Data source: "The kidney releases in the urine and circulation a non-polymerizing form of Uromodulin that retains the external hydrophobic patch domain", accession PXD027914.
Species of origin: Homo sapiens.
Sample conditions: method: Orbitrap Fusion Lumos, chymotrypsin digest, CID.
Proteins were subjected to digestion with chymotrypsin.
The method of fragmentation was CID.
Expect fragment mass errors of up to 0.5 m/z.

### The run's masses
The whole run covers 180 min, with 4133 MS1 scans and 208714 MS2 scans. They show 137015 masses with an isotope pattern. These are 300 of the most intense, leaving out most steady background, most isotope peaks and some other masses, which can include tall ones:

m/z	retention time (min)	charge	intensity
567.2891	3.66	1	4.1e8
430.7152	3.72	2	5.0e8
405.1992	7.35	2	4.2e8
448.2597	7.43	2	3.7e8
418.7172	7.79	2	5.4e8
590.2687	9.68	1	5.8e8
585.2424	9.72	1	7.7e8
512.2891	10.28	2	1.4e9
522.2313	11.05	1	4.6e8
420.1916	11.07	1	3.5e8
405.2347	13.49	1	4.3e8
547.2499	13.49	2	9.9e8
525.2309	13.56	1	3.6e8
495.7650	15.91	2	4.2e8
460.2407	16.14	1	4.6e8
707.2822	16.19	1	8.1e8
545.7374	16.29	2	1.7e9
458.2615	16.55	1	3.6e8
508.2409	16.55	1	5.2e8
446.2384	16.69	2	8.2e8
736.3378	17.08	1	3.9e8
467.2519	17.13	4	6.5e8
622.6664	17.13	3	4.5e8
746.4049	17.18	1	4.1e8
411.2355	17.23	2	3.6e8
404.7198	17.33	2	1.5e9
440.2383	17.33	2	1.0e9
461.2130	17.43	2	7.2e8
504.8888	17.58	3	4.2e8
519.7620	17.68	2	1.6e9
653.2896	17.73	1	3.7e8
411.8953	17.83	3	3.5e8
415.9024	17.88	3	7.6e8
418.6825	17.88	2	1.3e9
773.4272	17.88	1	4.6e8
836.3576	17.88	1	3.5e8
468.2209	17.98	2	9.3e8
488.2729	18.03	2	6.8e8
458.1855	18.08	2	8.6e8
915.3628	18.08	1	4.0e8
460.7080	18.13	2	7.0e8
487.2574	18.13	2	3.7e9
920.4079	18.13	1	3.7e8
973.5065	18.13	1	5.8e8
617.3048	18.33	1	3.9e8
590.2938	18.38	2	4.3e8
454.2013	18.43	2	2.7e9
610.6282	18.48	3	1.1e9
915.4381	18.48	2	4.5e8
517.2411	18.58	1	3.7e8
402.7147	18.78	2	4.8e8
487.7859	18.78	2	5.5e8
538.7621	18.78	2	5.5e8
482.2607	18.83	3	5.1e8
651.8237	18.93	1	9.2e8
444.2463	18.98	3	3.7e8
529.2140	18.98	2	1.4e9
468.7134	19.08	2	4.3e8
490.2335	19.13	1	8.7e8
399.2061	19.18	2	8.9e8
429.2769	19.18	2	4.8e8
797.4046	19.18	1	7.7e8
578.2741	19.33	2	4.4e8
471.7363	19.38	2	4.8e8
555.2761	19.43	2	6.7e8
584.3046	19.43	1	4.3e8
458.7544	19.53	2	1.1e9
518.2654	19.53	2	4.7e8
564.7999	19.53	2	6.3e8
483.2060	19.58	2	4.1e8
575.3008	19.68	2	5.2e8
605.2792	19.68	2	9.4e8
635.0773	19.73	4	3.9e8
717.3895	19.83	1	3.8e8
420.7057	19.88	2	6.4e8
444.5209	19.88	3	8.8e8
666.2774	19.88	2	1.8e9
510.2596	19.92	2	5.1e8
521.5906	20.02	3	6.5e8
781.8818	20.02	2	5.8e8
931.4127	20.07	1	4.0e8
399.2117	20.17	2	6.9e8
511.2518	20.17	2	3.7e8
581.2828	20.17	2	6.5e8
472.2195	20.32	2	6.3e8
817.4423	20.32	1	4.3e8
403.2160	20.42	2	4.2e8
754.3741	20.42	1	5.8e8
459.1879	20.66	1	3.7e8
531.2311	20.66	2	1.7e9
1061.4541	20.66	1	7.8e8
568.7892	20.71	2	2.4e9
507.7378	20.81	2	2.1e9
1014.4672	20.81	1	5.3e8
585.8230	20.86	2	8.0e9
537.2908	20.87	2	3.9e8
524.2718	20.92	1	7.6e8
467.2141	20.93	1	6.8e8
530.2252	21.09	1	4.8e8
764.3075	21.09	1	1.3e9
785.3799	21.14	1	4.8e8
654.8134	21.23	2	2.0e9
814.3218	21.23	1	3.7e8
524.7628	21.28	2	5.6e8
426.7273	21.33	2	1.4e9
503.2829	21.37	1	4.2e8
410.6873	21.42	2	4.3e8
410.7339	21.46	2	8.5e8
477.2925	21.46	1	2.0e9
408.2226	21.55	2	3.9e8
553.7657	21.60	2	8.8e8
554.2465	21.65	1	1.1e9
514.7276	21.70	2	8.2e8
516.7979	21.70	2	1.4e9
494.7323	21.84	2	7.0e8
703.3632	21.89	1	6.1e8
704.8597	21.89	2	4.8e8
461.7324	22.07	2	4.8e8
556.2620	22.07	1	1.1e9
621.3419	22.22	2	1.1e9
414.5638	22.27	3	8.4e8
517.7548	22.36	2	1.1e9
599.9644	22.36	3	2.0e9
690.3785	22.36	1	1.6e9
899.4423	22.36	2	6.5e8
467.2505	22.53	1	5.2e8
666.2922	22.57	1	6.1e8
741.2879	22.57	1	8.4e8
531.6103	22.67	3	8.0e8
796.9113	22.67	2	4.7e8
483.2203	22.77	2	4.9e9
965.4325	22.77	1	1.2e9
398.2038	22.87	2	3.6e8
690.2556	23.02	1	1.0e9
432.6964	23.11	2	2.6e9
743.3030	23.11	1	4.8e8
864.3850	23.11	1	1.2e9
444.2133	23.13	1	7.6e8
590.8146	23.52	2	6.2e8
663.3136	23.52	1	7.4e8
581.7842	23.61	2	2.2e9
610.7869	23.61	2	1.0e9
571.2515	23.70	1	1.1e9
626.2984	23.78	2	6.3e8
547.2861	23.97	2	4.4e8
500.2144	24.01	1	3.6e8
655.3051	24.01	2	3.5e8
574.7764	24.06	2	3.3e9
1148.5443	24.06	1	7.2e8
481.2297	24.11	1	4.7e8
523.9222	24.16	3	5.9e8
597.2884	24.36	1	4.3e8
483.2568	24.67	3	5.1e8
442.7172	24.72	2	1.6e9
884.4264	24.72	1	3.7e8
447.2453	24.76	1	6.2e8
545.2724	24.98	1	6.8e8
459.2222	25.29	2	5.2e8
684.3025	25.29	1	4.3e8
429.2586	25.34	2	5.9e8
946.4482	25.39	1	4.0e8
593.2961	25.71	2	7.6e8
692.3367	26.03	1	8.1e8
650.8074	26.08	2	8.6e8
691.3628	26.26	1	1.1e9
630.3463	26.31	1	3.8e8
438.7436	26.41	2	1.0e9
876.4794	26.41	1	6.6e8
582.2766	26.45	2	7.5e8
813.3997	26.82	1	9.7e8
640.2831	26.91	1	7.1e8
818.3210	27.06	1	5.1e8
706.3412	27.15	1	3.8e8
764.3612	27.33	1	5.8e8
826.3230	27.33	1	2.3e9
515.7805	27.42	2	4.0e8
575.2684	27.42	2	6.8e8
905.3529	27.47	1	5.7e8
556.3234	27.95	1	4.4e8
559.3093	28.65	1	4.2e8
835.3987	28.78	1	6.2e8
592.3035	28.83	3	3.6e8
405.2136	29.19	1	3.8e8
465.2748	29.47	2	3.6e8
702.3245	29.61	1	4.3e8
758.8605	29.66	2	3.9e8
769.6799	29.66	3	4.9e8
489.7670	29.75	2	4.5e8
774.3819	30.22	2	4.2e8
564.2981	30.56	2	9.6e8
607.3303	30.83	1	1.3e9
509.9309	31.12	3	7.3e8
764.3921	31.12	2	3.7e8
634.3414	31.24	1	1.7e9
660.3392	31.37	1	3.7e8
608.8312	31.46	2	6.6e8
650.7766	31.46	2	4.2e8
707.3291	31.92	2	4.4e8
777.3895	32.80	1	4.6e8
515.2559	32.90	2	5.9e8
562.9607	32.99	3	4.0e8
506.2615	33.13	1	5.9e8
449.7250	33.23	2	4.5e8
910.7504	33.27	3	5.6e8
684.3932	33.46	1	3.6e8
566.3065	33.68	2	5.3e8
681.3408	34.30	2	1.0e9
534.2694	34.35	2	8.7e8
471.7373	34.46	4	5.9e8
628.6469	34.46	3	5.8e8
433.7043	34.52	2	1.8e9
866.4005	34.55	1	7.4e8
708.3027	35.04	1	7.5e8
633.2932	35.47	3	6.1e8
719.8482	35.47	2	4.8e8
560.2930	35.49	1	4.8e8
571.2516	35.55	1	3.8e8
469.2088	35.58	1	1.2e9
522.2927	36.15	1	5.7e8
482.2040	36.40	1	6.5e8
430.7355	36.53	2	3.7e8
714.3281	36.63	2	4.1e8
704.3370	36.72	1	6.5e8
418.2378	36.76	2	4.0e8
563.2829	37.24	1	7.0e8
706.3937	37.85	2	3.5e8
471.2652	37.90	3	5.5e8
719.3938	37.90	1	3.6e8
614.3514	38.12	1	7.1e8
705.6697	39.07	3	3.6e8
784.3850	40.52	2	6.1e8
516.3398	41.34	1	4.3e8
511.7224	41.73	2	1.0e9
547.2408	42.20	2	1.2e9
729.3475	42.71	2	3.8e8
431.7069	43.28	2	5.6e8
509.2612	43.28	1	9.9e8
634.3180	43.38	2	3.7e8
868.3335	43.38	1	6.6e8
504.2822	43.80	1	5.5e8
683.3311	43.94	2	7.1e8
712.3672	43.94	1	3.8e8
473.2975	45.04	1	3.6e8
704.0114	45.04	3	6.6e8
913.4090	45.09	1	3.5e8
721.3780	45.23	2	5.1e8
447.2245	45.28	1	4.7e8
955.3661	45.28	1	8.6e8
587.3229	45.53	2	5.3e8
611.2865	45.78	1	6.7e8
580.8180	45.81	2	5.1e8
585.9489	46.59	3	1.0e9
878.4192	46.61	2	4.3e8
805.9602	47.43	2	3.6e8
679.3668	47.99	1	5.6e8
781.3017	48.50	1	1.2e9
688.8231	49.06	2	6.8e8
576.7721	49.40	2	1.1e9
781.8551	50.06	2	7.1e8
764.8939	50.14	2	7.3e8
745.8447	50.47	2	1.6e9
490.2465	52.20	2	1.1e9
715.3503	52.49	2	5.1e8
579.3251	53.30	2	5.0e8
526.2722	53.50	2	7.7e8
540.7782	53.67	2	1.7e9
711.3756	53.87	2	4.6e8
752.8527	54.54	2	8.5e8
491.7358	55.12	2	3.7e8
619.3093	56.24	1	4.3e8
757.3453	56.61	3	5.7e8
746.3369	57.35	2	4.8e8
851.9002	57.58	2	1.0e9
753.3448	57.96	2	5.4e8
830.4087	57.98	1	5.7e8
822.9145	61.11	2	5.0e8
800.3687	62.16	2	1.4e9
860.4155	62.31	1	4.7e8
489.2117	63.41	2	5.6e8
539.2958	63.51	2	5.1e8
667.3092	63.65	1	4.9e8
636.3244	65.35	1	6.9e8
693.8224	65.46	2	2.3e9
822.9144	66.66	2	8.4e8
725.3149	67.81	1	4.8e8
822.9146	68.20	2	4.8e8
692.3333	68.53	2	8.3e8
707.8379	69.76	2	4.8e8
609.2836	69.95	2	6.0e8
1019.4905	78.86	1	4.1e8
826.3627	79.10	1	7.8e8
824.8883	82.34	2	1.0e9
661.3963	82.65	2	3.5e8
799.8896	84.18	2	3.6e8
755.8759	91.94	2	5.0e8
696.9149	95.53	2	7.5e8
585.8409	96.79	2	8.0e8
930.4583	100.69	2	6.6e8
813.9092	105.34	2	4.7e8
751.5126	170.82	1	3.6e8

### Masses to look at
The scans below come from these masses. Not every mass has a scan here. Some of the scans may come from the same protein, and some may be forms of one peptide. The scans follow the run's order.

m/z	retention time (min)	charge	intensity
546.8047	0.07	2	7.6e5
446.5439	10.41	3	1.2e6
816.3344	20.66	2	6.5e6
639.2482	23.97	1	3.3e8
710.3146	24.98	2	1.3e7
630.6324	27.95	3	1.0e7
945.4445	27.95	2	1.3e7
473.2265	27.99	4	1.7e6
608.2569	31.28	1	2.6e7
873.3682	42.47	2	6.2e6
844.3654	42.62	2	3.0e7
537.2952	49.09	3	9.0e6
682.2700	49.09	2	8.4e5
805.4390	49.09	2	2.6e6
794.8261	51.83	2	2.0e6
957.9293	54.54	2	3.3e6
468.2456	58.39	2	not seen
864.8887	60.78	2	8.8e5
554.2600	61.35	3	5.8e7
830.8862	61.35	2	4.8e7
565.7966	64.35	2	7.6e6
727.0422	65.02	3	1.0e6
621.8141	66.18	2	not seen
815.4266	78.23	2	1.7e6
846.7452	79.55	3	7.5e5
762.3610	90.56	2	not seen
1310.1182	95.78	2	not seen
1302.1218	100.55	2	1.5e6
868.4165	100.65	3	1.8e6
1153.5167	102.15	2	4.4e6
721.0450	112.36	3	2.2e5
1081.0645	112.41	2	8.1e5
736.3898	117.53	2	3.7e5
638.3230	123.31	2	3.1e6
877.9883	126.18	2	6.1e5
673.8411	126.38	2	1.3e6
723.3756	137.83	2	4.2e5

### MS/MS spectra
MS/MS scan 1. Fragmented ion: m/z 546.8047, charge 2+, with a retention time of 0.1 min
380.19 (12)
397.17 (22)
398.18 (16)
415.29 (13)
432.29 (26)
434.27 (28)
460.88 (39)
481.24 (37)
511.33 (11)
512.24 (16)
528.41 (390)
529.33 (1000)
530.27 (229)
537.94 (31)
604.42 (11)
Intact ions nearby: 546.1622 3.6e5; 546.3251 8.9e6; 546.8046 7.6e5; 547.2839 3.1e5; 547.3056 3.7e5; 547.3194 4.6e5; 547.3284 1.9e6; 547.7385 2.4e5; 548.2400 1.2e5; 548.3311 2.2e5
Hits:
#1 GDSTKSRTKL: probable, 90%
Protein: Methanethiol oxidase (SELENBP1, Q13228)
Assigned peaks:
460.88,y8(2+)
537.94,parent-H2O(2+)

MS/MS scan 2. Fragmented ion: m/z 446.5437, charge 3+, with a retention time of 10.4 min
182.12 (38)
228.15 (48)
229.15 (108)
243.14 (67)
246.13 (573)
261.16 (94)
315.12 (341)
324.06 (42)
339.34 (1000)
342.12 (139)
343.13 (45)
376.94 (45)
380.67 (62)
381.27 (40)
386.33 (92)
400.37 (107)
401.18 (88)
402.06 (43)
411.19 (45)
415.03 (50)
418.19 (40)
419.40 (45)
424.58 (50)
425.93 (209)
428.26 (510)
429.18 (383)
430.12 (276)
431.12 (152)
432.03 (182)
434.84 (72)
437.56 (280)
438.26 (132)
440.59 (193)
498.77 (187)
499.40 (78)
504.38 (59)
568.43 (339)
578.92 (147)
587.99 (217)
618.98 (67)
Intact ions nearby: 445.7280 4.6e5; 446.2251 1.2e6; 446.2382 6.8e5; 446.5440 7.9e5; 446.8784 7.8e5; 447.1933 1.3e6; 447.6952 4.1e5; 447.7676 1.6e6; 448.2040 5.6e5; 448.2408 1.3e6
Hits:
#1 TTKGKEDVHC(cam)Y: confident, 99%
Protein: Insulin-like growth factor-binding protein 3 (IGFBP3, P17936)
Assigned peaks:
182.12,y1
324.06,y2-H2O
342.12,y2
386.33,b10(3+)
440.59,parent-H2O(3+)
498.77,b9(2+)
504.38,y8(2+)
568.43,y9(2+)
578.92,b10(2+)
618.98,y10(2+)

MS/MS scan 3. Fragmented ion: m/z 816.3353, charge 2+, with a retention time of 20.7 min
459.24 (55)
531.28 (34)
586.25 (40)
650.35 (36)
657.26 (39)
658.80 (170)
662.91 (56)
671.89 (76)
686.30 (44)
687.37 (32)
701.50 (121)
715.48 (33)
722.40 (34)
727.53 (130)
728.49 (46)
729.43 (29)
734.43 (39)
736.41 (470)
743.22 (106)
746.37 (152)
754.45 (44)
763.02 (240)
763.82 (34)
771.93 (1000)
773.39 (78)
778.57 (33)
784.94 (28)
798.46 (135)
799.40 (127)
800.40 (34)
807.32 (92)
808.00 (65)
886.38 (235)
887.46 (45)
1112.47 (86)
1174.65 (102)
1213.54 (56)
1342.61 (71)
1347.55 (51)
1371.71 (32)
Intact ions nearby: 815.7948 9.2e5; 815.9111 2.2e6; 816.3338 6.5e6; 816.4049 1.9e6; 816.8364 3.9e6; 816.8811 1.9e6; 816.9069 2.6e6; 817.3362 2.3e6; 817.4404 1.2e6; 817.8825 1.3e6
Hits:
#1 RQPNC(cam)DDPETEEAA: confident, 99%
Protein: Alpha-2-HS-glycoprotein (AHSG, P02765)
Assigned peaks:
727.53,b12-H2O(2+)
736.41,b12(2+)
743.22,a6
746.37,y7
754.45,b6-NH3
763.02,b13-H2O(2+)
771.93,b13(2+)
807.32,parent-H2O(2+)
886.38,b7
887.46,b7 M+1
1112.47,b9
1213.54,b10
1342.61,b11
1347.55,y12

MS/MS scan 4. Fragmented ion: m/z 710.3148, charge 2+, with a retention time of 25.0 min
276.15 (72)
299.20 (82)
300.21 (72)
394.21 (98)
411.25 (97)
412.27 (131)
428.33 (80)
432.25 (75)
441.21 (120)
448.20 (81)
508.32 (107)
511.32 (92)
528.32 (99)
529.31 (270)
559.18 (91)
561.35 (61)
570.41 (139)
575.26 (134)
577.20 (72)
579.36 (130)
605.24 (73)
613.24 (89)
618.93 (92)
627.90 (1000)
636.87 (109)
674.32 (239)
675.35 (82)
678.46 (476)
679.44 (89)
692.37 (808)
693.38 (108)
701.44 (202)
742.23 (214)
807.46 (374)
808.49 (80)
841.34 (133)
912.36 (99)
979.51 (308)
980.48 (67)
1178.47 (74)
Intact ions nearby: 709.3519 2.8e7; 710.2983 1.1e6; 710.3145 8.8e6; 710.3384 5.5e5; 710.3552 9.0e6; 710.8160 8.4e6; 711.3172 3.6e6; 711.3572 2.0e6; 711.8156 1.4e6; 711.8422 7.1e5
Hits:
#1 LKEHAVEGDC(cam)DF: confident, 99%
Protein: Alpha-2-HS-glycoprotein (AHSG, P02765)
Assigned peaks:
441.21,y3
508.32,b4
561.35,b5-H2O
570.41,b10(2+)
579.36,b5
613.24,y5
627.90,b11(2+)
678.46,b6
679.44,b6 M+1
701.44,parent-H2O(2+)
742.23,y6
807.46,b7
808.49,b7 M+1
841.34,y7
912.36,y8
979.51,b9
980.48,b9 M+1
1178.47,y10

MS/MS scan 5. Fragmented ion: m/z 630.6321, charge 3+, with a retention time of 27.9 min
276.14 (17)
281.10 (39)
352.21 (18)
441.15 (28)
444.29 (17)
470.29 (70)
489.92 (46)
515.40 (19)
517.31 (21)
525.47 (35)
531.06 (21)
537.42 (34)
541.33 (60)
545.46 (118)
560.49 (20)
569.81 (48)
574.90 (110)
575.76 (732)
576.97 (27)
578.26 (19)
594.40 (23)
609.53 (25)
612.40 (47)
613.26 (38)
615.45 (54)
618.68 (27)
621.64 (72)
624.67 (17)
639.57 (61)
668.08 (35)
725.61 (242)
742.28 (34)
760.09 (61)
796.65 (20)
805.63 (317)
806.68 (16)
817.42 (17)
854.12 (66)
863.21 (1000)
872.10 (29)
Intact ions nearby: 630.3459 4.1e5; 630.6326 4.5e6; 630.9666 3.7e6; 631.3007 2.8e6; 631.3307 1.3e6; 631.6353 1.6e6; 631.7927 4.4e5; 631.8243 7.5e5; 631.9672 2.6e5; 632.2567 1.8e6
Relative to scan 4, this peptide measures about 470.26 Da heavier. Shared peaks include scan 4's y3 and y6. Shifted by that mass, divided by the ion's charge: that scan's b10(2+) to 805.63 (b14(2+) here), b11(2+) to 863.21 (b15(2+) here).
Hits:
#1 SVRQLKEHAVEGDC(cam)DF: confident, 99%
Protein: Alpha-2-HS-glycoprotein (AHSG, P02765)
Assigned peaks:
281.10,y2
441.15,y3
489.92,b8(2+)
574.90,b10(2+)
575.76,b15(3+)
639.57,b11(2+)
668.08,b12(2+)
725.61,b13(2+)
742.28,y6
805.63,b14(2+)
863.21,b15(2+)

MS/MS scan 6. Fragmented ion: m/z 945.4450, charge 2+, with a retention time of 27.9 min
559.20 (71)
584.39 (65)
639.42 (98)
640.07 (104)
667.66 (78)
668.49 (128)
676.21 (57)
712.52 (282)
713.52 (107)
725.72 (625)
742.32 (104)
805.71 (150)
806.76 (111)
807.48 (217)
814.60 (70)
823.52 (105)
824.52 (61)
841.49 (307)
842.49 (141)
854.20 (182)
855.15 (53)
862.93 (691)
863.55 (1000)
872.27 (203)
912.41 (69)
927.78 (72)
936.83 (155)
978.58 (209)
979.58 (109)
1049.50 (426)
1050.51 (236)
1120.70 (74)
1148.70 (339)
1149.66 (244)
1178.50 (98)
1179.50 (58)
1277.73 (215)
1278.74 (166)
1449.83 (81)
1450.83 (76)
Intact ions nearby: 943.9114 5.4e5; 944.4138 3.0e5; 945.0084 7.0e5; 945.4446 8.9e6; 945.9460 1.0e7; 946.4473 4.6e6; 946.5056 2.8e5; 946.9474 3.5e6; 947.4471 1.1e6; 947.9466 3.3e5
Same neutral mass as scan 5, in a different charge state and at about the same time. The peaks in common include scan 5's b11(2+), b13(2+), b14(2+), b15(2+) and y6.
Hits:
#1 SVRQLKEHAVEGDC(cam)DF: confident, 99%
Protein: Alpha-2-HS-glycoprotein (AHSG, P02765)
Assigned peaks:
584.39,b5
639.42,b11(2+)
712.52,b6
713.52,b6 M+1
725.72,b13(2+)
742.32,y6
805.71,b14(2+)
823.52,b7-H2O
841.49,b7
842.49,b7 M+1
862.93,b15(2+)
912.41,y8
978.58,b8
979.58,b8 M+1
1049.50,y9
1050.51,y9 M+1
1120.70,a10
1148.70,b10
1149.66,b10 M+1
1178.50,y10
1179.50,y10 M+1
1277.73,b11
1278.74,b11 M+1
1449.83,b13
1450.83,b13 M+1

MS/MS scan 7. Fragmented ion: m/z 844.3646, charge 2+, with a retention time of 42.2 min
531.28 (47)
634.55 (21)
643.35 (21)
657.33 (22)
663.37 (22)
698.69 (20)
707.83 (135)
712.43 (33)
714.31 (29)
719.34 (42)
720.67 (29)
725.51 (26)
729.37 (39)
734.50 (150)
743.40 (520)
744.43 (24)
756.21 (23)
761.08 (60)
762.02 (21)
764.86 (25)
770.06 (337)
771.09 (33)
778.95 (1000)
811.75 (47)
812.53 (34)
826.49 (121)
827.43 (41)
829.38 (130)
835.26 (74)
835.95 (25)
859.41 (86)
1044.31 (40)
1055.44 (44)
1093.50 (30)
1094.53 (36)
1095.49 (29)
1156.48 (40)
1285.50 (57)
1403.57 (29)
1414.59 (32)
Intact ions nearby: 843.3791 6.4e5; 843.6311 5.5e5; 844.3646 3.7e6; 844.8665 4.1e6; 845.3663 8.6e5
Hits:
#1 RQPNCDDPETEEAAL: confident, 99%
Protein: Alpha-2-HS-glycoprotein (AHSG, P02765)
Assigned peaks:
707.83,b12(2+)
714.31,b6
734.50,b13-H2O(2+)
743.40,b13(2+)
770.06,b14-H2O(2+)
778.95,b14(2+)
829.38,b7
859.41,y8
1055.44,b9
1156.48,b10
1285.50,b11
1403.57,y13
1414.59,b12

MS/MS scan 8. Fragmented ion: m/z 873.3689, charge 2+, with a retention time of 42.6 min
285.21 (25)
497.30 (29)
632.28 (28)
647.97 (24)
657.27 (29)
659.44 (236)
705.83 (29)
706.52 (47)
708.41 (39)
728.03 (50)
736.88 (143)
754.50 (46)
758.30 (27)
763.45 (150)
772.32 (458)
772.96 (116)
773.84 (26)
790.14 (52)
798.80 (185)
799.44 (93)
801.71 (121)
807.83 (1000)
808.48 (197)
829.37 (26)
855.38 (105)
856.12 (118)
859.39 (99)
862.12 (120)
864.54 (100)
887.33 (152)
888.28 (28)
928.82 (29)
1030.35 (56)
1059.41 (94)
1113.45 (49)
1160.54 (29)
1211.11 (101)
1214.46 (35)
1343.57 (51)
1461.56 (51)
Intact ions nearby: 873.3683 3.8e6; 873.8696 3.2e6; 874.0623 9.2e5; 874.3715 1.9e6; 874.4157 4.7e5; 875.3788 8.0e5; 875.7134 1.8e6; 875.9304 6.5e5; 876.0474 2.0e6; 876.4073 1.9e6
Against scan 7, this peptide measures about 58.01 Da heavier. Recurring here: that scan's y8. Shifted by that mass: that scan's b6 to 772.32, b7 to 887.33, b9 to 1113.45, b10 to 1214.46, b11 to 1343.57.
Hits:
#1 RQPN(deam)C(cam)DDPETEEAAL: probable, 95%
Protein: Alpha-2-HS-glycoprotein (AHSG, P02765)
Assigned peaks:
285.21,b2
497.30,b4
657.27,b5
736.88,b12(2+)
763.45,b13-H2O(2+)
772.32,b6
798.80,b14-H2O(2+)
807.83,b14(2+)
859.39,y8
864.54,parent-H2O(2+)
887.33,b7
888.28,b7 M+1
1113.45,b9
1214.46,b10
1343.57,b11
1461.56,y13

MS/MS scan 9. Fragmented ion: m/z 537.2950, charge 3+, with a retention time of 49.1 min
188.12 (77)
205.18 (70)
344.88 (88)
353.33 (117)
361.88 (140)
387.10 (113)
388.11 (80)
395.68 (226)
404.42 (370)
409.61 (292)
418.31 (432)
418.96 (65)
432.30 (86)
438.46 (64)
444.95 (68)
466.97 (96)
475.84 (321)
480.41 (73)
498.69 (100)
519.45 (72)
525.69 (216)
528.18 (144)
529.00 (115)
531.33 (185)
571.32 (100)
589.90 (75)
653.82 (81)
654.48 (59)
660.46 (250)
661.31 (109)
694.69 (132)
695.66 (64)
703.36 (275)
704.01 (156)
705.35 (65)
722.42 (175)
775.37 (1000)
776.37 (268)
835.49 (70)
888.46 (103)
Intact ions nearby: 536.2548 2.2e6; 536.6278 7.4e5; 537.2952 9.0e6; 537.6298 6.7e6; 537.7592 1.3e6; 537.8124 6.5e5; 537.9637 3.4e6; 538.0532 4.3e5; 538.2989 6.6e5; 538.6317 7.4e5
Hits:
#1 KHTLNQIDEVKVW: confident, 99%
Protein: Alpha-2-HS-glycoprotein (AHSG, P02765)
Assigned peaks:
205.18,y1
361.88,b6(2+)
418.31,b7(2+)
432.30,y3
444.95,y7(2+)
466.97,b8-H2O(2+)
475.84,b8(2+)
480.41,b4
531.33,y4
589.90,b10(2+)
653.82,b11(2+)
660.46,y5
661.31,y5 M+1
703.36,b12(2+)
705.35,b6-NH3
722.42,b6
775.37,y6
776.37,y6 M+1
835.49,b7
888.46,y7

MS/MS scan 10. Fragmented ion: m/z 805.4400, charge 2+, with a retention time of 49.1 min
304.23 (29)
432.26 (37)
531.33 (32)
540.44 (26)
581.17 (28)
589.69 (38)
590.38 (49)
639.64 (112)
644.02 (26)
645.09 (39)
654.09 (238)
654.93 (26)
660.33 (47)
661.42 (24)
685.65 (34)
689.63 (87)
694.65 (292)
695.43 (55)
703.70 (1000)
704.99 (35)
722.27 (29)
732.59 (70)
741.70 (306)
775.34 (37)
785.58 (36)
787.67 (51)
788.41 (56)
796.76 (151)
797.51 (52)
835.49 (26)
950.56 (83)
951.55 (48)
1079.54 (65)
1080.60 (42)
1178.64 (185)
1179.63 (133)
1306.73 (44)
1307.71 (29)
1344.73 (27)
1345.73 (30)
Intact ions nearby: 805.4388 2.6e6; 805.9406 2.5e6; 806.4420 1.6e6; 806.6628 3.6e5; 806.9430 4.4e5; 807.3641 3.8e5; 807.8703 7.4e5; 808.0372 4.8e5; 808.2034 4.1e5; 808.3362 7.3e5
The same neutral mass as scan 9, at another charge and at about the same time. Recurring here: scan 9's b6, b7, b11(2+), b12(2+), y3, y4, y5 and y6.
Hits:
#1 KHTLNQIDEVKVW: confident, 99%
Protein: Alpha-2-HS-glycoprotein (AHSG, P02765)
Assigned peaks:
304.23,y2
432.26,y3
531.33,y4
654.09,b11(2+)
660.33,y5
661.42,y5 M+1
703.70,b12(2+)
722.27,b6
741.70,y12(2+)
775.34,y6
796.76,parent-H2O(2+)
835.49,b7
950.56,b8
951.55,b8 M+1
1079.54,b9
1080.60,b9 M+1
1178.64,b10
1179.63,b10 M+1
1306.73,b11
1307.71,b11 M+1
1344.73,y11

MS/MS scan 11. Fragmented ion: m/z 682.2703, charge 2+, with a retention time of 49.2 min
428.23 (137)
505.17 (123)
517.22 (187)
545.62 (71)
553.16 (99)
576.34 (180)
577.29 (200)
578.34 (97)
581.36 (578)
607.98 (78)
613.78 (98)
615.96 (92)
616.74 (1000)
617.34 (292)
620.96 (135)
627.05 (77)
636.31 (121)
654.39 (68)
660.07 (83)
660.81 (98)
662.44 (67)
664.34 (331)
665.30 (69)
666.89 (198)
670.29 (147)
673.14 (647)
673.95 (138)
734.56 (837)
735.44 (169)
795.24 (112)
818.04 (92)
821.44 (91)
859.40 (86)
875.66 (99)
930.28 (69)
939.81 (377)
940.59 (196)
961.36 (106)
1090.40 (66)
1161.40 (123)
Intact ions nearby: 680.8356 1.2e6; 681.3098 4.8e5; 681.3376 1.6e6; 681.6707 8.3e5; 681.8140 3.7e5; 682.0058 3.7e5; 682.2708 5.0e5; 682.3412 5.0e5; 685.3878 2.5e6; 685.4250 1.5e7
Compared with scan 7, the neutral mass is about 324.19 Da lighter. The peaks in common include scan 7's y8. Shifted by that mass: that scan's b7 to 505.17 (b4 here), b11 to 961.36 (b8 here), b12 to 1090.40 (b9 here).
Hits:
#1 NC(cam)DDPETEEAAL: probable, 90%
Protein: Alpha-2-HS-glycoprotein (AHSG, P02765)
Assigned peaks:
505.17,b4
673.14,parent-H2O(2+)
859.40,y8
961.36,b8
1090.40,b9
1161.40,b10

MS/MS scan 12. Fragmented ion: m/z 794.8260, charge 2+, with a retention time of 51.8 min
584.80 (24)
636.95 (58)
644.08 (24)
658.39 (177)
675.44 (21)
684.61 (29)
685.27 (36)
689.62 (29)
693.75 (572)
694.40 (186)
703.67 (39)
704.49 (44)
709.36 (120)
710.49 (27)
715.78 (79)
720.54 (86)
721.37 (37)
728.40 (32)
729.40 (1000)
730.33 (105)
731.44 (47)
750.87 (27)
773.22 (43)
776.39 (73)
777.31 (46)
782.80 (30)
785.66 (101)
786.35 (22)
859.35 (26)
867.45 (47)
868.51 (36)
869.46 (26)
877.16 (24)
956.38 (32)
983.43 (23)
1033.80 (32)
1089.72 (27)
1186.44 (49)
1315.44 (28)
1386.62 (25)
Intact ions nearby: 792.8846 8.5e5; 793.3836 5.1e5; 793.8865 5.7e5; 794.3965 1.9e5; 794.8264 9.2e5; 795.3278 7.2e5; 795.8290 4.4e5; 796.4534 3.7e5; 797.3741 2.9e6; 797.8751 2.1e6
Against scan 7, this peptide measures about 99.08 Da lighter. The peaks in common include scan 7's y8. Shifted by that mass: scan 7's b11 to 1186.44 (b10 here), b12 to 1315.44 (b11 here).
Hits:
#1 QPNC(cam)DDPETEEAAL: probable, 90%
Protein: Alpha-2-HS-glycoprotein (AHSG, P02765)
Assigned peaks:
785.66,parent-H2O(2+)
859.35,y8
1186.44,b10
1315.44,b11
1386.62,b12

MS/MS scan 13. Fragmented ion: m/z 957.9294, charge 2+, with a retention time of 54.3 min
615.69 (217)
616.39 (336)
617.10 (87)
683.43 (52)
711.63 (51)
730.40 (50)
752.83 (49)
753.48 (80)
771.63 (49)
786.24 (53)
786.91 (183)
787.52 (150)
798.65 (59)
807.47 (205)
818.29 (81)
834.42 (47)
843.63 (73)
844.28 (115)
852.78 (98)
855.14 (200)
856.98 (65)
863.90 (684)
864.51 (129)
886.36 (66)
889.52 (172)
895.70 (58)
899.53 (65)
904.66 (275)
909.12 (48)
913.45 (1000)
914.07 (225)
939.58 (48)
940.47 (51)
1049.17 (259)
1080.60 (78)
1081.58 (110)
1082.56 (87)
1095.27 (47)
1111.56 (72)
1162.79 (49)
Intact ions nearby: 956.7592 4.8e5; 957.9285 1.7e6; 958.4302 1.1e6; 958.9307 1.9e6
Hits:
#1 RQPNC(cam)DDPETEEAALVA: probable, 85%
Protein: Alpha-2-HS-glycoprotein (AHSG, P02765)
Assigned peaks:
753.48,b6-H2O
807.47,b14(2+)
863.90,b15(2+)
886.36,b7
913.45,b16(2+)
1095.27,b9-NH3

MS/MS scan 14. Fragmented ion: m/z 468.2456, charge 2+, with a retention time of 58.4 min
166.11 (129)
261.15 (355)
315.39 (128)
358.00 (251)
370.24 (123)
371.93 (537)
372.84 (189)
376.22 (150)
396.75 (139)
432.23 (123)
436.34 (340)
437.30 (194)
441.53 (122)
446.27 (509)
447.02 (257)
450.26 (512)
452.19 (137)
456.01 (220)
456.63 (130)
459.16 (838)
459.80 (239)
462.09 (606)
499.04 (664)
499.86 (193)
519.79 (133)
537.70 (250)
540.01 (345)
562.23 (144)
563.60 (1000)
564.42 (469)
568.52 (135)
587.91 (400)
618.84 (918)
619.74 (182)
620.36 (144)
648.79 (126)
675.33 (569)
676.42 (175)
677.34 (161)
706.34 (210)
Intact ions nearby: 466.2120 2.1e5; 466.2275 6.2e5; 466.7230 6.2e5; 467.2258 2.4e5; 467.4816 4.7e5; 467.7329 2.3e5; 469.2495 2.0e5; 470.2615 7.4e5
Hits: no peptide assigned

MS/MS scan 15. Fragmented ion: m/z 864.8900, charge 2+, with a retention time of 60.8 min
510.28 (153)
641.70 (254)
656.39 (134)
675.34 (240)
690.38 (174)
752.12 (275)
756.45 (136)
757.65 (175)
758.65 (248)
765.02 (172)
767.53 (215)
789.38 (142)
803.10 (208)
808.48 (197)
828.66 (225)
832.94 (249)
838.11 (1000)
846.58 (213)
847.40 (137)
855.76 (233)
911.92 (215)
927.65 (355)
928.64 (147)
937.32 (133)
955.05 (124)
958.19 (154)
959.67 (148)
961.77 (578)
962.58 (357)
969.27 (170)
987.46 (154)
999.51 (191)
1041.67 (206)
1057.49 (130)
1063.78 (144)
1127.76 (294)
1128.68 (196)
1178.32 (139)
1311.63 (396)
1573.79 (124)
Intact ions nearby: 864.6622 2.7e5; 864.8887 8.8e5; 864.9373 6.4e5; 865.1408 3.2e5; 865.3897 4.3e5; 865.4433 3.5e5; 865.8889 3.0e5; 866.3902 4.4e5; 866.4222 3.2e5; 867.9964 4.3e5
Hits: unassigned

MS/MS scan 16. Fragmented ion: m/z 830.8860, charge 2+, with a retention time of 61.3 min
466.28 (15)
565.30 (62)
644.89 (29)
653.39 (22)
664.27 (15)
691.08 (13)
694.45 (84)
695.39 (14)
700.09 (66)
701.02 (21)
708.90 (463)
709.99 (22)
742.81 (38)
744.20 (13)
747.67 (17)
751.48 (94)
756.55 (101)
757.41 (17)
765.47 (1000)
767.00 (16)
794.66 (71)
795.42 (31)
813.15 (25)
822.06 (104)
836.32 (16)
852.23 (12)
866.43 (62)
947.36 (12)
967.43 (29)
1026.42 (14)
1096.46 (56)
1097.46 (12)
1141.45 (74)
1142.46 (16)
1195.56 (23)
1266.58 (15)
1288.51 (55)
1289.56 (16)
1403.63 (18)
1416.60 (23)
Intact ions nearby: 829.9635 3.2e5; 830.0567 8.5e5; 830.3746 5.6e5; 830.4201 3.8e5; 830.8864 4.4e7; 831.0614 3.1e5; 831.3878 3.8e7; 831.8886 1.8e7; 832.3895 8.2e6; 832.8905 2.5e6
Hits:
#1 KEHAVEGDC(cam)DFQLL: confident, 99%
Protein: Alpha-2-HS-glycoprotein (AHSG, P02765)
Assigned peaks:
466.28,b4
565.30,b5
644.89,b11(2+)
694.45,b6
695.39,b6 M+1
708.90,b12(2+)
751.48,b7
756.55,b13-H2O(2+)
765.47,b13(2+)
795.42,y6
822.06,parent-H2O(2+)
866.43,b8
967.43,y8
1026.42,b9
1096.46,y9
1097.46,y9 M+1
1141.45,b10
1142.46,b10 M+1
1195.56,y10
1288.51,b11
1289.56,b11 M+1
1416.60,b12

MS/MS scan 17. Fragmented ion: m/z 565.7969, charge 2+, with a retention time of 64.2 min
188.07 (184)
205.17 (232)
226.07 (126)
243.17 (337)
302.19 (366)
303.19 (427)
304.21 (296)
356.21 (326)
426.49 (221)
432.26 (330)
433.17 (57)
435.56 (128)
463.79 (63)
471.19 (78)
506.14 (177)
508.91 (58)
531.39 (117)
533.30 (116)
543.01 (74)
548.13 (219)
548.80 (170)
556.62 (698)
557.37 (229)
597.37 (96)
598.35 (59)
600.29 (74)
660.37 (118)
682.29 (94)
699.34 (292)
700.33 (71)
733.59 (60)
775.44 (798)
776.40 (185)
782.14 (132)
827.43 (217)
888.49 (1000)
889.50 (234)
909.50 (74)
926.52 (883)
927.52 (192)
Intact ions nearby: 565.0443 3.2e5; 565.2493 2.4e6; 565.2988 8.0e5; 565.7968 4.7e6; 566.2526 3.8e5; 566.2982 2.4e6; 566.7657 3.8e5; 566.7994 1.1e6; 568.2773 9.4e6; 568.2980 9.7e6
Compared with scan 9, this peptide measures about 479.28 Da lighter. Shared peaks include scan 9's y1, y3, y4, y5, y6 and y7. Moved by the same mass, divided by the ion's charge: that scan's b6 to 243.17 (b2 here), b7 to 356.21 (b3 here), b12(2+) to 463.79 (b8(2+) here).
Hits:
#1 NQIDEVKVW: confident, 99%
Protein: Alpha-2-HS-glycoprotein (AHSG, P02765)
Assigned peaks:
188.07,y1-NH3
205.17,y1
226.07,b2-NH3
243.17,b2
304.21,y2
356.21,b3
432.26,y3
433.17,y3 M+1
463.79,b8(2+)
471.19,b4
508.91,y8(2+)
531.39,y4
556.62,parent-H2O(2+)
600.29,b5
660.37,y5
682.29,b6-NH3
699.34,b6
700.33,b6 M+1
775.44,y6
776.40,y6 M+1
827.43,b7
888.49,y7
889.50,y7 M+1
909.50,b8-NH3
926.52,b8
927.52,b8 M+1

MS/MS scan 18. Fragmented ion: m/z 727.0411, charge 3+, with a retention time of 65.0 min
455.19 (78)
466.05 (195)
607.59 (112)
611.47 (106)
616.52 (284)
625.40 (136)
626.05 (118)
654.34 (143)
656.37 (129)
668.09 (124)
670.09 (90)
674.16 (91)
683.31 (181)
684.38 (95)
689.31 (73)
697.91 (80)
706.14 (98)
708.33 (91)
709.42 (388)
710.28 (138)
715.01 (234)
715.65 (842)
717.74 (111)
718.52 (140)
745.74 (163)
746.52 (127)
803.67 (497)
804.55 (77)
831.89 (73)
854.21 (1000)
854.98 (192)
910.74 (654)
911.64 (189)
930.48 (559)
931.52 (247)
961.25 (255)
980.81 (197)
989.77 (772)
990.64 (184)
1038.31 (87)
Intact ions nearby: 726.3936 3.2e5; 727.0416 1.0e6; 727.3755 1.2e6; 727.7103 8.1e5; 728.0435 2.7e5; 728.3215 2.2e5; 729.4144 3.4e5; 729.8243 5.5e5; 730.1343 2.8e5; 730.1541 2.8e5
Hits:
#1 NSGTLTN(deam)GVRTFPSVRQSSGL: confident, 98%
Assigned peaks:
455.19,b5-H2O
466.05,y9(2+)
607.59,y17(3+)
616.52,b12-H2O(2+)
625.40,b12(2+)
668.09,y12(2+)
674.16,b13(2+)
689.31,b7
717.74,y13(2+) or b14(2+)
803.67,y15(2+)
854.21,y16(2+)
910.74,y17(2+)
930.48,y9
931.52,y9 M+1
961.25,y18(2+)
989.77,y19(2+)

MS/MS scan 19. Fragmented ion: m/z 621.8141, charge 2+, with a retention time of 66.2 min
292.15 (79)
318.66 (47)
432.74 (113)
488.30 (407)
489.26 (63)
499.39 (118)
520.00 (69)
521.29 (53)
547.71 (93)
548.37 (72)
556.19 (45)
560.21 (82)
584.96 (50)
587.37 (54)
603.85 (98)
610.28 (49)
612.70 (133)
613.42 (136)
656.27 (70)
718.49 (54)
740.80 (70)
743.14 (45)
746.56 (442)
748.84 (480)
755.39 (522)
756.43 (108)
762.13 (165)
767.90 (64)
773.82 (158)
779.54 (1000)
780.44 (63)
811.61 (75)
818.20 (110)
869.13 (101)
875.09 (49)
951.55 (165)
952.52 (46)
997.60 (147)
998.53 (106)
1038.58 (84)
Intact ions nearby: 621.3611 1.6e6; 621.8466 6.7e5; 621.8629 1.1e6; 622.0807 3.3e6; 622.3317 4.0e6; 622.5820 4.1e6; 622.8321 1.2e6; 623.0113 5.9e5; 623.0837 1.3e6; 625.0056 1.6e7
Hits: not identified

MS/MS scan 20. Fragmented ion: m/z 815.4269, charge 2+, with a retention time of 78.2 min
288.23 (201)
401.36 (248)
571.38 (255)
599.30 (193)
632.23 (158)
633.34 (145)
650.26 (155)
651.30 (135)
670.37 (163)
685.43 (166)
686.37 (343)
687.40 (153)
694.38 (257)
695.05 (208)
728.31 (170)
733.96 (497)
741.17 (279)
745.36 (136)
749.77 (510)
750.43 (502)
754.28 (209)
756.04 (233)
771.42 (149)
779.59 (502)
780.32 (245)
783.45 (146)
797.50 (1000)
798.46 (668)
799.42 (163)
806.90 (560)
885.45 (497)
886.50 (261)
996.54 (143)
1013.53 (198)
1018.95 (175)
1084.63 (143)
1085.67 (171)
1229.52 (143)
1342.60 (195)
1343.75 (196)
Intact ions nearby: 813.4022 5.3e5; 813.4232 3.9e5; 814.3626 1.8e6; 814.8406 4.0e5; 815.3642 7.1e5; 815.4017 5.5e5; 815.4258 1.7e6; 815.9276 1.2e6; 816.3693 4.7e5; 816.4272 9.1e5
Hits:
#1 EITSDAQAQDGIIRL: confident, 99%
Protein: Cadherin-8 (CDH8, P55286)
Assigned peaks:
288.23,y2
401.36,y3
571.38,y5
599.30,b6-H2O
685.43,y13-H2O(2+)
686.37,y6
687.40,y6 M+1
694.38,y13(2+)
728.31,b7-NH3
745.36,b7
749.77,b14(2+)
885.45,y8
886.50,y8 M+1
996.54,y9-NH3
1013.53,y9
1084.63,y10
1229.52,b12
1342.60,b13
1343.75,b13 M+1

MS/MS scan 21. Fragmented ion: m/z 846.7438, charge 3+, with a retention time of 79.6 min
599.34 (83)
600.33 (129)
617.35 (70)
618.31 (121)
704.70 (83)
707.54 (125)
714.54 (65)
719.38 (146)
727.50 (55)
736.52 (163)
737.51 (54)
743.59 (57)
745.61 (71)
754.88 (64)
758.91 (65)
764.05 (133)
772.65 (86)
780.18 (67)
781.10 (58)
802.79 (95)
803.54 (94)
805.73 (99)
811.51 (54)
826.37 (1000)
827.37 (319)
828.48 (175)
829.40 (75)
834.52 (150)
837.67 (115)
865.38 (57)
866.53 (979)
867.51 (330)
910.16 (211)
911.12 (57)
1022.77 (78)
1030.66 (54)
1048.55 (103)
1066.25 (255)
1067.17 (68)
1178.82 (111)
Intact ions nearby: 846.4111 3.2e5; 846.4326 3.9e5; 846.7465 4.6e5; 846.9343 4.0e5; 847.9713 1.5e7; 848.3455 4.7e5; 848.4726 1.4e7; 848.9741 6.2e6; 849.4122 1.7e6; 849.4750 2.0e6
Hits:
#1 RNTGTEAPDYLATVDVDPKSPQY as its M+1 isotope: probable, 90%
Protein: Methanethiol oxidase (SELENBP1, Q13228)
Assigned peaks:
719.38,y6
736.52,b14-H2O(2+)
745.61,b14(2+)
802.79,b15(2+)
834.52,y7
910.16,b17(2+)
1022.77,b19(2+)
1048.55,y9
1066.25,b20(2+)
1178.82,b22(2+)

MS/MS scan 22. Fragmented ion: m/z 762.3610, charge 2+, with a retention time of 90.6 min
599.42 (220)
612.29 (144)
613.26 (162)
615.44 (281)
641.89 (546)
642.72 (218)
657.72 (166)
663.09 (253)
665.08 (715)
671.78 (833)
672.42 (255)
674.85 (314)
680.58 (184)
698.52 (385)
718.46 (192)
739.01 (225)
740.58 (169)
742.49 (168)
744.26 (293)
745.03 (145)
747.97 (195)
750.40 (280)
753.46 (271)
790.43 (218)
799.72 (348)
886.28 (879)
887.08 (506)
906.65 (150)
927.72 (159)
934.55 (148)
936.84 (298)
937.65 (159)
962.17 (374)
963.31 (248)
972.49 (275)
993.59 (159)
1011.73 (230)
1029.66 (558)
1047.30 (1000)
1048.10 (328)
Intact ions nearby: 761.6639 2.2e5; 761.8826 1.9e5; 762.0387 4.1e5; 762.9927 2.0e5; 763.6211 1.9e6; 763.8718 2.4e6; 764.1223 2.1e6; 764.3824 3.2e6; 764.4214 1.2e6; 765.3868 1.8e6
Hits:
#1 RDGFNPADVEAGLY: probable, 90%
Protein: Methanethiol oxidase (SELENBP1, Q13228)
Assigned peaks:
753.46,parent-H2O(2+)
934.55,y9
972.49,b9

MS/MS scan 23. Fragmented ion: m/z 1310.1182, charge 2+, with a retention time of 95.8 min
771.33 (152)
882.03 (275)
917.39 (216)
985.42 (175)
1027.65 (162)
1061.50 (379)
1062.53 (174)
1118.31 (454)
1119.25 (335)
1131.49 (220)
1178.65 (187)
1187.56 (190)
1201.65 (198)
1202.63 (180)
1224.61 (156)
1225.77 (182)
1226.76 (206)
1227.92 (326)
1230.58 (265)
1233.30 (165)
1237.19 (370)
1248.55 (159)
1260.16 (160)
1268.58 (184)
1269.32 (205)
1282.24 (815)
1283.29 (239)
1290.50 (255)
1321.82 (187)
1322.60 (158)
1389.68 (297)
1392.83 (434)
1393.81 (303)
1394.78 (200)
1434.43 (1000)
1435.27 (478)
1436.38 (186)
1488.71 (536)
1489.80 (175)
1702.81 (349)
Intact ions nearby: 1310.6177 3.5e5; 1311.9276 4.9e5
Hits:
#1 M(ox)ISRTPEVTC(cam)VVVDVSQDDPEVQ: probable, 90%
Assigned peaks:
917.39,y8
1131.49,y10
1187.56,b21(2+)
1230.58,y11
1290.50,b11
1389.68,b12
1488.71,b13
1489.80,b13 M+1
1702.81,b15

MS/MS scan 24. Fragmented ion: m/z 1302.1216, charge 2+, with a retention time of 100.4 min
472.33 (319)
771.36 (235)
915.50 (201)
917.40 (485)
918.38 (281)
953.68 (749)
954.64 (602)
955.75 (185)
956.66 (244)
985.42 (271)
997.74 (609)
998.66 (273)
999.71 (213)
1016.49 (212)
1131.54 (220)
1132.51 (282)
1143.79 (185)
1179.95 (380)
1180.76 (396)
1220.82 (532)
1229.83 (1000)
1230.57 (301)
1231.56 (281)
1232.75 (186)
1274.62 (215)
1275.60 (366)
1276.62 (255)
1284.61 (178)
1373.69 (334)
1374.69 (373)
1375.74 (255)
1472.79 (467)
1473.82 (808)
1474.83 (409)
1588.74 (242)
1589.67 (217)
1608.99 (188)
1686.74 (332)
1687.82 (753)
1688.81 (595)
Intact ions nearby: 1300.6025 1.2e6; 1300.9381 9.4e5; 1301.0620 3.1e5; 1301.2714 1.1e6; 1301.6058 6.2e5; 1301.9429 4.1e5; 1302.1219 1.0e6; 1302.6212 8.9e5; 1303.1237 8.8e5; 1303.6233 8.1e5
Against scan 23, this peptide measures about 15.99 Da lighter. The peaks in common include that scan's y8, y10 and y11. Shifted by that mass: that scan's b11 to 1274.62, b12 to 1373.69, b13 to 1472.79, b15 to 1686.74.
Hits:
#1 MISRTPEVTC(cam)VVVDVSQDDPEVQ: probable, 90%
Assigned peaks:
472.33,y4
917.40,y8
918.38,y8 M+1
1016.49,y9
1131.54,y10
1179.95,y21(2+) or b21(2+)
1230.57,y11
1231.56,y11 M+1
1274.62,b11
1373.69,b12
1472.79,b13
1588.74,y14
1589.67,y14 M+1
1686.74,b15

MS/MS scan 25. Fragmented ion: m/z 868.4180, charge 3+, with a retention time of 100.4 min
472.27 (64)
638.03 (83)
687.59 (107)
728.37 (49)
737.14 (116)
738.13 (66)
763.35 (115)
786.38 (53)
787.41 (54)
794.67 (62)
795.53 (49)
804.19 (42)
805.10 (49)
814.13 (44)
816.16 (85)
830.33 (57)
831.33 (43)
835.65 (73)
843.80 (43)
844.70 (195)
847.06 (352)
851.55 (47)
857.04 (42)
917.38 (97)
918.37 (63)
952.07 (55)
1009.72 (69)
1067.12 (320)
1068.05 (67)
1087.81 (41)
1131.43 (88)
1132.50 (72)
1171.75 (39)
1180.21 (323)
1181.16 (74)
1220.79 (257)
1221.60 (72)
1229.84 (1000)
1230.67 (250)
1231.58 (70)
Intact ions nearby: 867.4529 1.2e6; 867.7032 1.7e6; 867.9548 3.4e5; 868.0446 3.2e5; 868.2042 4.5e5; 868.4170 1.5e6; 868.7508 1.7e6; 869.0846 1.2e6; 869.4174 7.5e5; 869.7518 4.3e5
Same neutral mass as scan 24, in a different charge state and at about the same time. Shared peaks include that scan's y4, y8 and y10.
Hits:
#1 MISRTPEVTC(cam)VVVDVSQDDPEVQ: probable, 90%
Assigned peaks:
472.27,y4
638.03,b11(2+)
687.59,b12(2+)
737.14,b13(2+)
794.67,b14(2+)
830.33,y7
917.38,y8
918.37,y8 M+1
1131.43,y10
1132.50,y10 M+1
1180.21,y21(2+)

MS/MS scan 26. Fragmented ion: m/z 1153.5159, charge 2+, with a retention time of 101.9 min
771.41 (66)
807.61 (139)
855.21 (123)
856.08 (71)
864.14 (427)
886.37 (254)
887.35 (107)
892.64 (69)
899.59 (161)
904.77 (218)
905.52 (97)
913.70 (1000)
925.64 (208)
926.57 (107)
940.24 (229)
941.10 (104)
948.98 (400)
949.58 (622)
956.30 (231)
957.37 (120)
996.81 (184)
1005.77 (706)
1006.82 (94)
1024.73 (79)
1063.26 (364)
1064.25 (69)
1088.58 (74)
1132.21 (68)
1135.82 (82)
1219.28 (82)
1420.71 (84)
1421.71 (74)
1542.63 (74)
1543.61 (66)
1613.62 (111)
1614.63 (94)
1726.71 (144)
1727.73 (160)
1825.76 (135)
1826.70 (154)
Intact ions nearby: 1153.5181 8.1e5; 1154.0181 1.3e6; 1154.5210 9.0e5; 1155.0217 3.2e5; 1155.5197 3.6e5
Compared with scan 13, the neutral mass is about 391.17 Da heavier. The peaks in common include scan 13's b7, b14(2+), b15(2+) and b16(2+).
Hits:
#1 RQPNC(cam)DDPETEEAALVAIDY: probable, 90%
Protein: Alpha-2-HS-glycoprotein (AHSG, P02765)
Assigned peaks:
771.41,b6
807.61,b14(2+)
864.14,b15(2+)
886.37,b7
887.35,b7 M+1
913.70,b16(2+)
948.98,b17(2+)
1005.77,b18(2+)
1063.26,b19(2+)
1420.71,y13
1421.71,y13 M+1
1542.63,b13
1543.61,b13 M+1
1613.62,b14
1614.63,b14 M+1
1726.71,b15
1727.73,b15 M+1
1825.76,b16
1826.70,b16 M+1

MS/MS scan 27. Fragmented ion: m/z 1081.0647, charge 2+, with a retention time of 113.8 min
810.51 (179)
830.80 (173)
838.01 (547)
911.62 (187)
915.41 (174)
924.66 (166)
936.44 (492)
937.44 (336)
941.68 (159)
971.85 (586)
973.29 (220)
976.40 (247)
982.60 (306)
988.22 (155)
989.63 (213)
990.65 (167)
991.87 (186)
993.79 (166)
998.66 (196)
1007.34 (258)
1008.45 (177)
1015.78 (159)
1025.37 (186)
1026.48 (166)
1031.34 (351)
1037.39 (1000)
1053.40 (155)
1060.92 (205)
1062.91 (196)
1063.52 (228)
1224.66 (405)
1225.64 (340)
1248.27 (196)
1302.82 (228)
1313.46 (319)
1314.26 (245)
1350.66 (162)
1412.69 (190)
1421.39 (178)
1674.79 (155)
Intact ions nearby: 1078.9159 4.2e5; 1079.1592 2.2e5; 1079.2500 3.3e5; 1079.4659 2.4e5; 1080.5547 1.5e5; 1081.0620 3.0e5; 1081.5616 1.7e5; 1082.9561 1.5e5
Hits:
#1 IIKVQDINDNAPEFLNGPY as its M+1 isotope: probable, 85%
Protein: Cadherin-8 (CDH8, P55286)
Assigned peaks:
810.51,b7
924.66,b8
936.44,y8
937.44,y8 M+1
941.68,b17(2+)
1007.34,y9
1008.45,y9 M+1
1224.66,b11
1225.64,b11 M+1
1350.66,y12

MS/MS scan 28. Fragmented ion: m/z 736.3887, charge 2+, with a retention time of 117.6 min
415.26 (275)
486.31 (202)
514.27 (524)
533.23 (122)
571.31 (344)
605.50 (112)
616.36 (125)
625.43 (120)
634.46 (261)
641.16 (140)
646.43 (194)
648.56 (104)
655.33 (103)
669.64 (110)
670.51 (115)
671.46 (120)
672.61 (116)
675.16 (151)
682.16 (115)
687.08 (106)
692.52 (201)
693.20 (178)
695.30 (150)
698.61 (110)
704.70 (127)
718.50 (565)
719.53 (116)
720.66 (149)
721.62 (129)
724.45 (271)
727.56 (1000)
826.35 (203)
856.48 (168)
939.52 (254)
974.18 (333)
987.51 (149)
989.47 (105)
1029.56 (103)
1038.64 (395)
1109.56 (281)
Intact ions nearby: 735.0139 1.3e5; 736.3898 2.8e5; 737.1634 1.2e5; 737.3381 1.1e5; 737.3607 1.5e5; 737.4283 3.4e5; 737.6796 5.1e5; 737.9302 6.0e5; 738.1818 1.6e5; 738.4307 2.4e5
Hits:
#1 NNGAKMPILGLGTW: probable, 90%
Protein: Aldo-keto reductase family 1 member B1 (AKR1B1, P15121)
Assigned peaks:
533.23,y5
616.36,b6
634.46,b13(2+)
646.43,y6
695.30,b7-H2O
727.56,parent-H2O(2+)
826.35,b8
856.48,y8
939.52,b9
987.51,y9
1109.56,b11

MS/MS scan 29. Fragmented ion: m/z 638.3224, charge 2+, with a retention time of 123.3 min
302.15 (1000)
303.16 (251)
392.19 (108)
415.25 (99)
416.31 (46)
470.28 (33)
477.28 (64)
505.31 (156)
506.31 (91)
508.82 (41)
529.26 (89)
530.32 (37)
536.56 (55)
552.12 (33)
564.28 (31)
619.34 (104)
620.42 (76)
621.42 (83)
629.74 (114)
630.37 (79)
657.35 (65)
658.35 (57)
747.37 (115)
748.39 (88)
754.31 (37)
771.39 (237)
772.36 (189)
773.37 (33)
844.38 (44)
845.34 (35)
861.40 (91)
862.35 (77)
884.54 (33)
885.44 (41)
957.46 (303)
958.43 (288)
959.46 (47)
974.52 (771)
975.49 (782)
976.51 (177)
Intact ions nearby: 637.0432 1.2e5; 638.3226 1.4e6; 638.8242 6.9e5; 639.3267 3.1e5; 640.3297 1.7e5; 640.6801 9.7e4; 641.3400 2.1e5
Hits:
#1 IDYINQNLPW: confident, 99%
Protein: Alpha-2-HS-glycoprotein (AHSG, P02765)
Assigned peaks:
302.15,y2
392.19,b3
415.25,y3
477.28,a4
505.31,b4
529.26,y4
530.32,y4 M+1
619.34,b5
657.35,y5
747.37,b6
754.31,y6-NH3
771.39,y6
844.38,b7-NH3
861.40,b7
884.54,y7
957.46,b8-NH3
974.52,b8

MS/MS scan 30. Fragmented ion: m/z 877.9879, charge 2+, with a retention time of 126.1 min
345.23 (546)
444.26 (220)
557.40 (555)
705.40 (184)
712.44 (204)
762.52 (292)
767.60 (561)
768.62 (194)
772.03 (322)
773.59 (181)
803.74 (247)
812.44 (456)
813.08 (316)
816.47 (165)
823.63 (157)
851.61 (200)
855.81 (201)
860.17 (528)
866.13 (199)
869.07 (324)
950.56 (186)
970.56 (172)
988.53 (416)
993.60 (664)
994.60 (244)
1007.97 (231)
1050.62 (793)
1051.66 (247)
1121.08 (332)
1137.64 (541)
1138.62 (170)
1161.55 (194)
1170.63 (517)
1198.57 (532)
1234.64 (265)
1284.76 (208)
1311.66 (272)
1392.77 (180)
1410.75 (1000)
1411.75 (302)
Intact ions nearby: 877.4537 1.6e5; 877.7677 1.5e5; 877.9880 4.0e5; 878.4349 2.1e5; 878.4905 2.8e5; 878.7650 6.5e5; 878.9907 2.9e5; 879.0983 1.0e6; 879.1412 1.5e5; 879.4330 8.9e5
Hits:
#1 VLEEFSGPEPILVGRL: confident, 99%
Protein: Cadherin-8 (CDH8, P55286)
Assigned peaks:
345.23,y3
444.26,y4
557.40,y5
705.40,b6
762.52,b7
767.60,y7
768.62,y7 M+1
772.03,y14(2+)
812.44,b15(2+)
869.07,parent-H2O(2+)
970.56,b9-H2O
988.53,b9
993.60,y9
994.60,y9 M+1
1050.62,y10
1051.66,y10 M+1
1137.64,y11
1138.62,y11 M+1
1198.57,b11
1284.76,y12
1311.66,b12
1392.77,b13-H2O
1410.75,b13
1411.75,b13 M+1

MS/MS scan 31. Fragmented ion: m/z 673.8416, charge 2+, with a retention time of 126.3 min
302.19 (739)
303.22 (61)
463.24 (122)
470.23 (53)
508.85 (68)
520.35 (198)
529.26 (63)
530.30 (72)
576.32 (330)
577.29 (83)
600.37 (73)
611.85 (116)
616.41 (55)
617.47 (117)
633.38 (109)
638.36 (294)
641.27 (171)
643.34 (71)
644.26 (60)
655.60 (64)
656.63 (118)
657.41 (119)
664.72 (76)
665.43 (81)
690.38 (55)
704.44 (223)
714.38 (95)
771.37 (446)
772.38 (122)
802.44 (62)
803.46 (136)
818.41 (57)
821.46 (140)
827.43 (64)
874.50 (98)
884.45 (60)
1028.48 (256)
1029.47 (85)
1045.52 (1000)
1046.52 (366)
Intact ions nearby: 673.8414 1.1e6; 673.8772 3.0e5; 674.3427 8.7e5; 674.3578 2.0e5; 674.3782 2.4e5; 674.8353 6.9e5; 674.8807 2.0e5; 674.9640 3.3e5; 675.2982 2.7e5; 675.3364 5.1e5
Against scan 29, the neutral mass is about 71.04 Da heavier. The peaks in common include scan 29's y2, y4, y5, y6 and y7. Shifted by that mass: scan 29's b3 to 463.24 (b4 here), b4 to 576.32 (b5 here), b5 to 690.38 (b6 here), b6 to 818.41 (b7 here), b8 to 1045.52 (b9 here).
Hits:
#1 AIDYINQNLPW: confident, 99%
Protein: Alpha-2-HS-glycoprotein (AHSG, P02765)
Assigned peaks:
302.19,y2
463.24,b4
529.26,y4
576.32,b5
577.29,b5 M+1
657.41,y5
690.38,b6
771.37,y6
772.38,y6 M+1
818.41,b7
884.45,y7
1028.48,b9-NH3
1029.47,b9-NH3 M+1
1045.52,b9
1046.52,b9 M+1

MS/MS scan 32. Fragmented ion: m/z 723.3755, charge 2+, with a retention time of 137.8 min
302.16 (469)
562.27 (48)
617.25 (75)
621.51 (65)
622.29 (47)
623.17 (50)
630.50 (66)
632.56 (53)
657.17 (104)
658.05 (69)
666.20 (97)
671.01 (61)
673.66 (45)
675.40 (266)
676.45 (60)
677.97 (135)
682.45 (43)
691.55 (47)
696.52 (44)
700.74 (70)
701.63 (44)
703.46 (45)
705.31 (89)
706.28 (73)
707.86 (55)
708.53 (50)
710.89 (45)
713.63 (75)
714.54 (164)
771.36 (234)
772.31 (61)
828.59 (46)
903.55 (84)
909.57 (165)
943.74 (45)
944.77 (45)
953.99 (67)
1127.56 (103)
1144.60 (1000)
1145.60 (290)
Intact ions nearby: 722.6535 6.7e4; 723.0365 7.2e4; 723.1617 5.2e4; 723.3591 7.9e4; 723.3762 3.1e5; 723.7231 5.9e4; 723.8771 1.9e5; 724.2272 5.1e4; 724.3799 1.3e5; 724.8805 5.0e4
Against scan 31, the neutral mass is about 99.07 Da heavier. Shared peaks include scan 31's y2 and y6. Shifted by that mass: scan 31's b4 to 562.27 (b5 here), b5 to 675.40 (b6 here), b9 to 1144.60 (b10 here).
Hits:
#1 VAIDYINQNLPW: probable, 90%
Protein: Alpha-2-HS-glycoprotein (AHSG, P02765)
Assigned peaks:
302.16,y2
562.27,b5
675.40,b6
676.45,b6 M+1
714.54,parent-H2O(2+)
771.36,y6
1127.56,b10-NH3
1144.60,b10
1145.60,b10 M+1

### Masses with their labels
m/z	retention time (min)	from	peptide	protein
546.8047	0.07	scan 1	GDSTKSRTKL	SELENBP1
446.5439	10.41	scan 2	TTKGKEDVHC(cam)Y	IGFBP3
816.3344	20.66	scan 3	RQPNC(cam)DDPETEEAA	AHSG
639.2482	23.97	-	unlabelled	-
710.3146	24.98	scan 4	LKEHAVEGDC(cam)DF	AHSG
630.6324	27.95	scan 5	SVRQLKEHAVEGDC(cam)DF	AHSG
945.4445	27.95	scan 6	SVRQLKEHAVEGDC(cam)DF	AHSG
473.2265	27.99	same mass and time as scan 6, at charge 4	SVRQLKEHAVEGDC(cam)DF	AHSG
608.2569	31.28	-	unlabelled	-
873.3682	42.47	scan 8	RQPN(deam)C(cam)DDPETEEAAL	AHSG
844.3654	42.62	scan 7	RQPNCDDPETEEAAL	AHSG
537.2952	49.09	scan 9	KHTLNQIDEVKVW	AHSG
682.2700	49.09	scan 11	NC(cam)DDPETEEAAL	AHSG
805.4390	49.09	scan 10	KHTLNQIDEVKVW	AHSG
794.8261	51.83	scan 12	QPNC(cam)DDPETEEAAL	AHSG
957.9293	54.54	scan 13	RQPNC(cam)DDPETEEAALVA	AHSG
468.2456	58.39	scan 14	unlabelled	-
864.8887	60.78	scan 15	unlabelled	-
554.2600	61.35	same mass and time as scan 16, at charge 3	KEHAVEGDC(cam)DFQLL	AHSG
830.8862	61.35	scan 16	KEHAVEGDC(cam)DFQLL	AHSG
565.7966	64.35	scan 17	NQIDEVKVW	AHSG
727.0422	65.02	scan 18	NSGTLTN(deam)GVRTFPSVRQSSGL	-
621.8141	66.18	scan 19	unlabelled	-
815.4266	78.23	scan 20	EITSDAQAQDGIIRL	CDH8
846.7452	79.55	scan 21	RNTGTEAPDYLATVDVDPKSPQY as its M+1 isotope	SELENBP1
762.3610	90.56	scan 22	RDGFNPADVEAGLY	SELENBP1
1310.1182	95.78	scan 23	M(ox)ISRTPEVTC(cam)VVVDVSQDDPEVQ	-
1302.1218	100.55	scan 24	MISRTPEVTC(cam)VVVDVSQDDPEVQ	-
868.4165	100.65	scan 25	MISRTPEVTC(cam)VVVDVSQDDPEVQ	-
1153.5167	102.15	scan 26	RQPNC(cam)DDPETEEAALVAIDY	AHSG
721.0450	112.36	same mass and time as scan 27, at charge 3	IIKVQDINDNAPEFLNGPY as its M+1 isotope	CDH8
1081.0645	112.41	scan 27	IIKVQDINDNAPEFLNGPY as its M+1 isotope	CDH8
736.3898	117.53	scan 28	NNGAKMPILGLGTW	AKR1B1
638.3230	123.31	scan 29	IDYINQNLPW	AHSG
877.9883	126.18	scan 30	VLEEFSGPEPILVGRL	CDH8
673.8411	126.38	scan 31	AIDYINQNLPW	AHSG
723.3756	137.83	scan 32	VAIDYINQNLPW	AHSG

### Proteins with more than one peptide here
- Scans 1, 21 and 22: 3 peptides of Methanethiol oxidase (SELENBP1, Q13228). These scans cover residues 34-56, 85-94 and 211-224 of its 472 residues.
- Scans 3, 4, 5, 6, 7, 8, 9, 10, 11, 12, 13, 16, 17, 26, 29, 31 and 32: 14 peptides of Alpha-2-HS-glycoprotein (AHSG, P02765). These scans cover residues 28-54, 57-69 and 101-119 of its 367 residues.
- Scans 20, 27 and 30: 3 peptides of Cadherin-8 (CDH8, P55286). These scans cover residues 70-85, 154-172 and 325-339 of its 799 residues.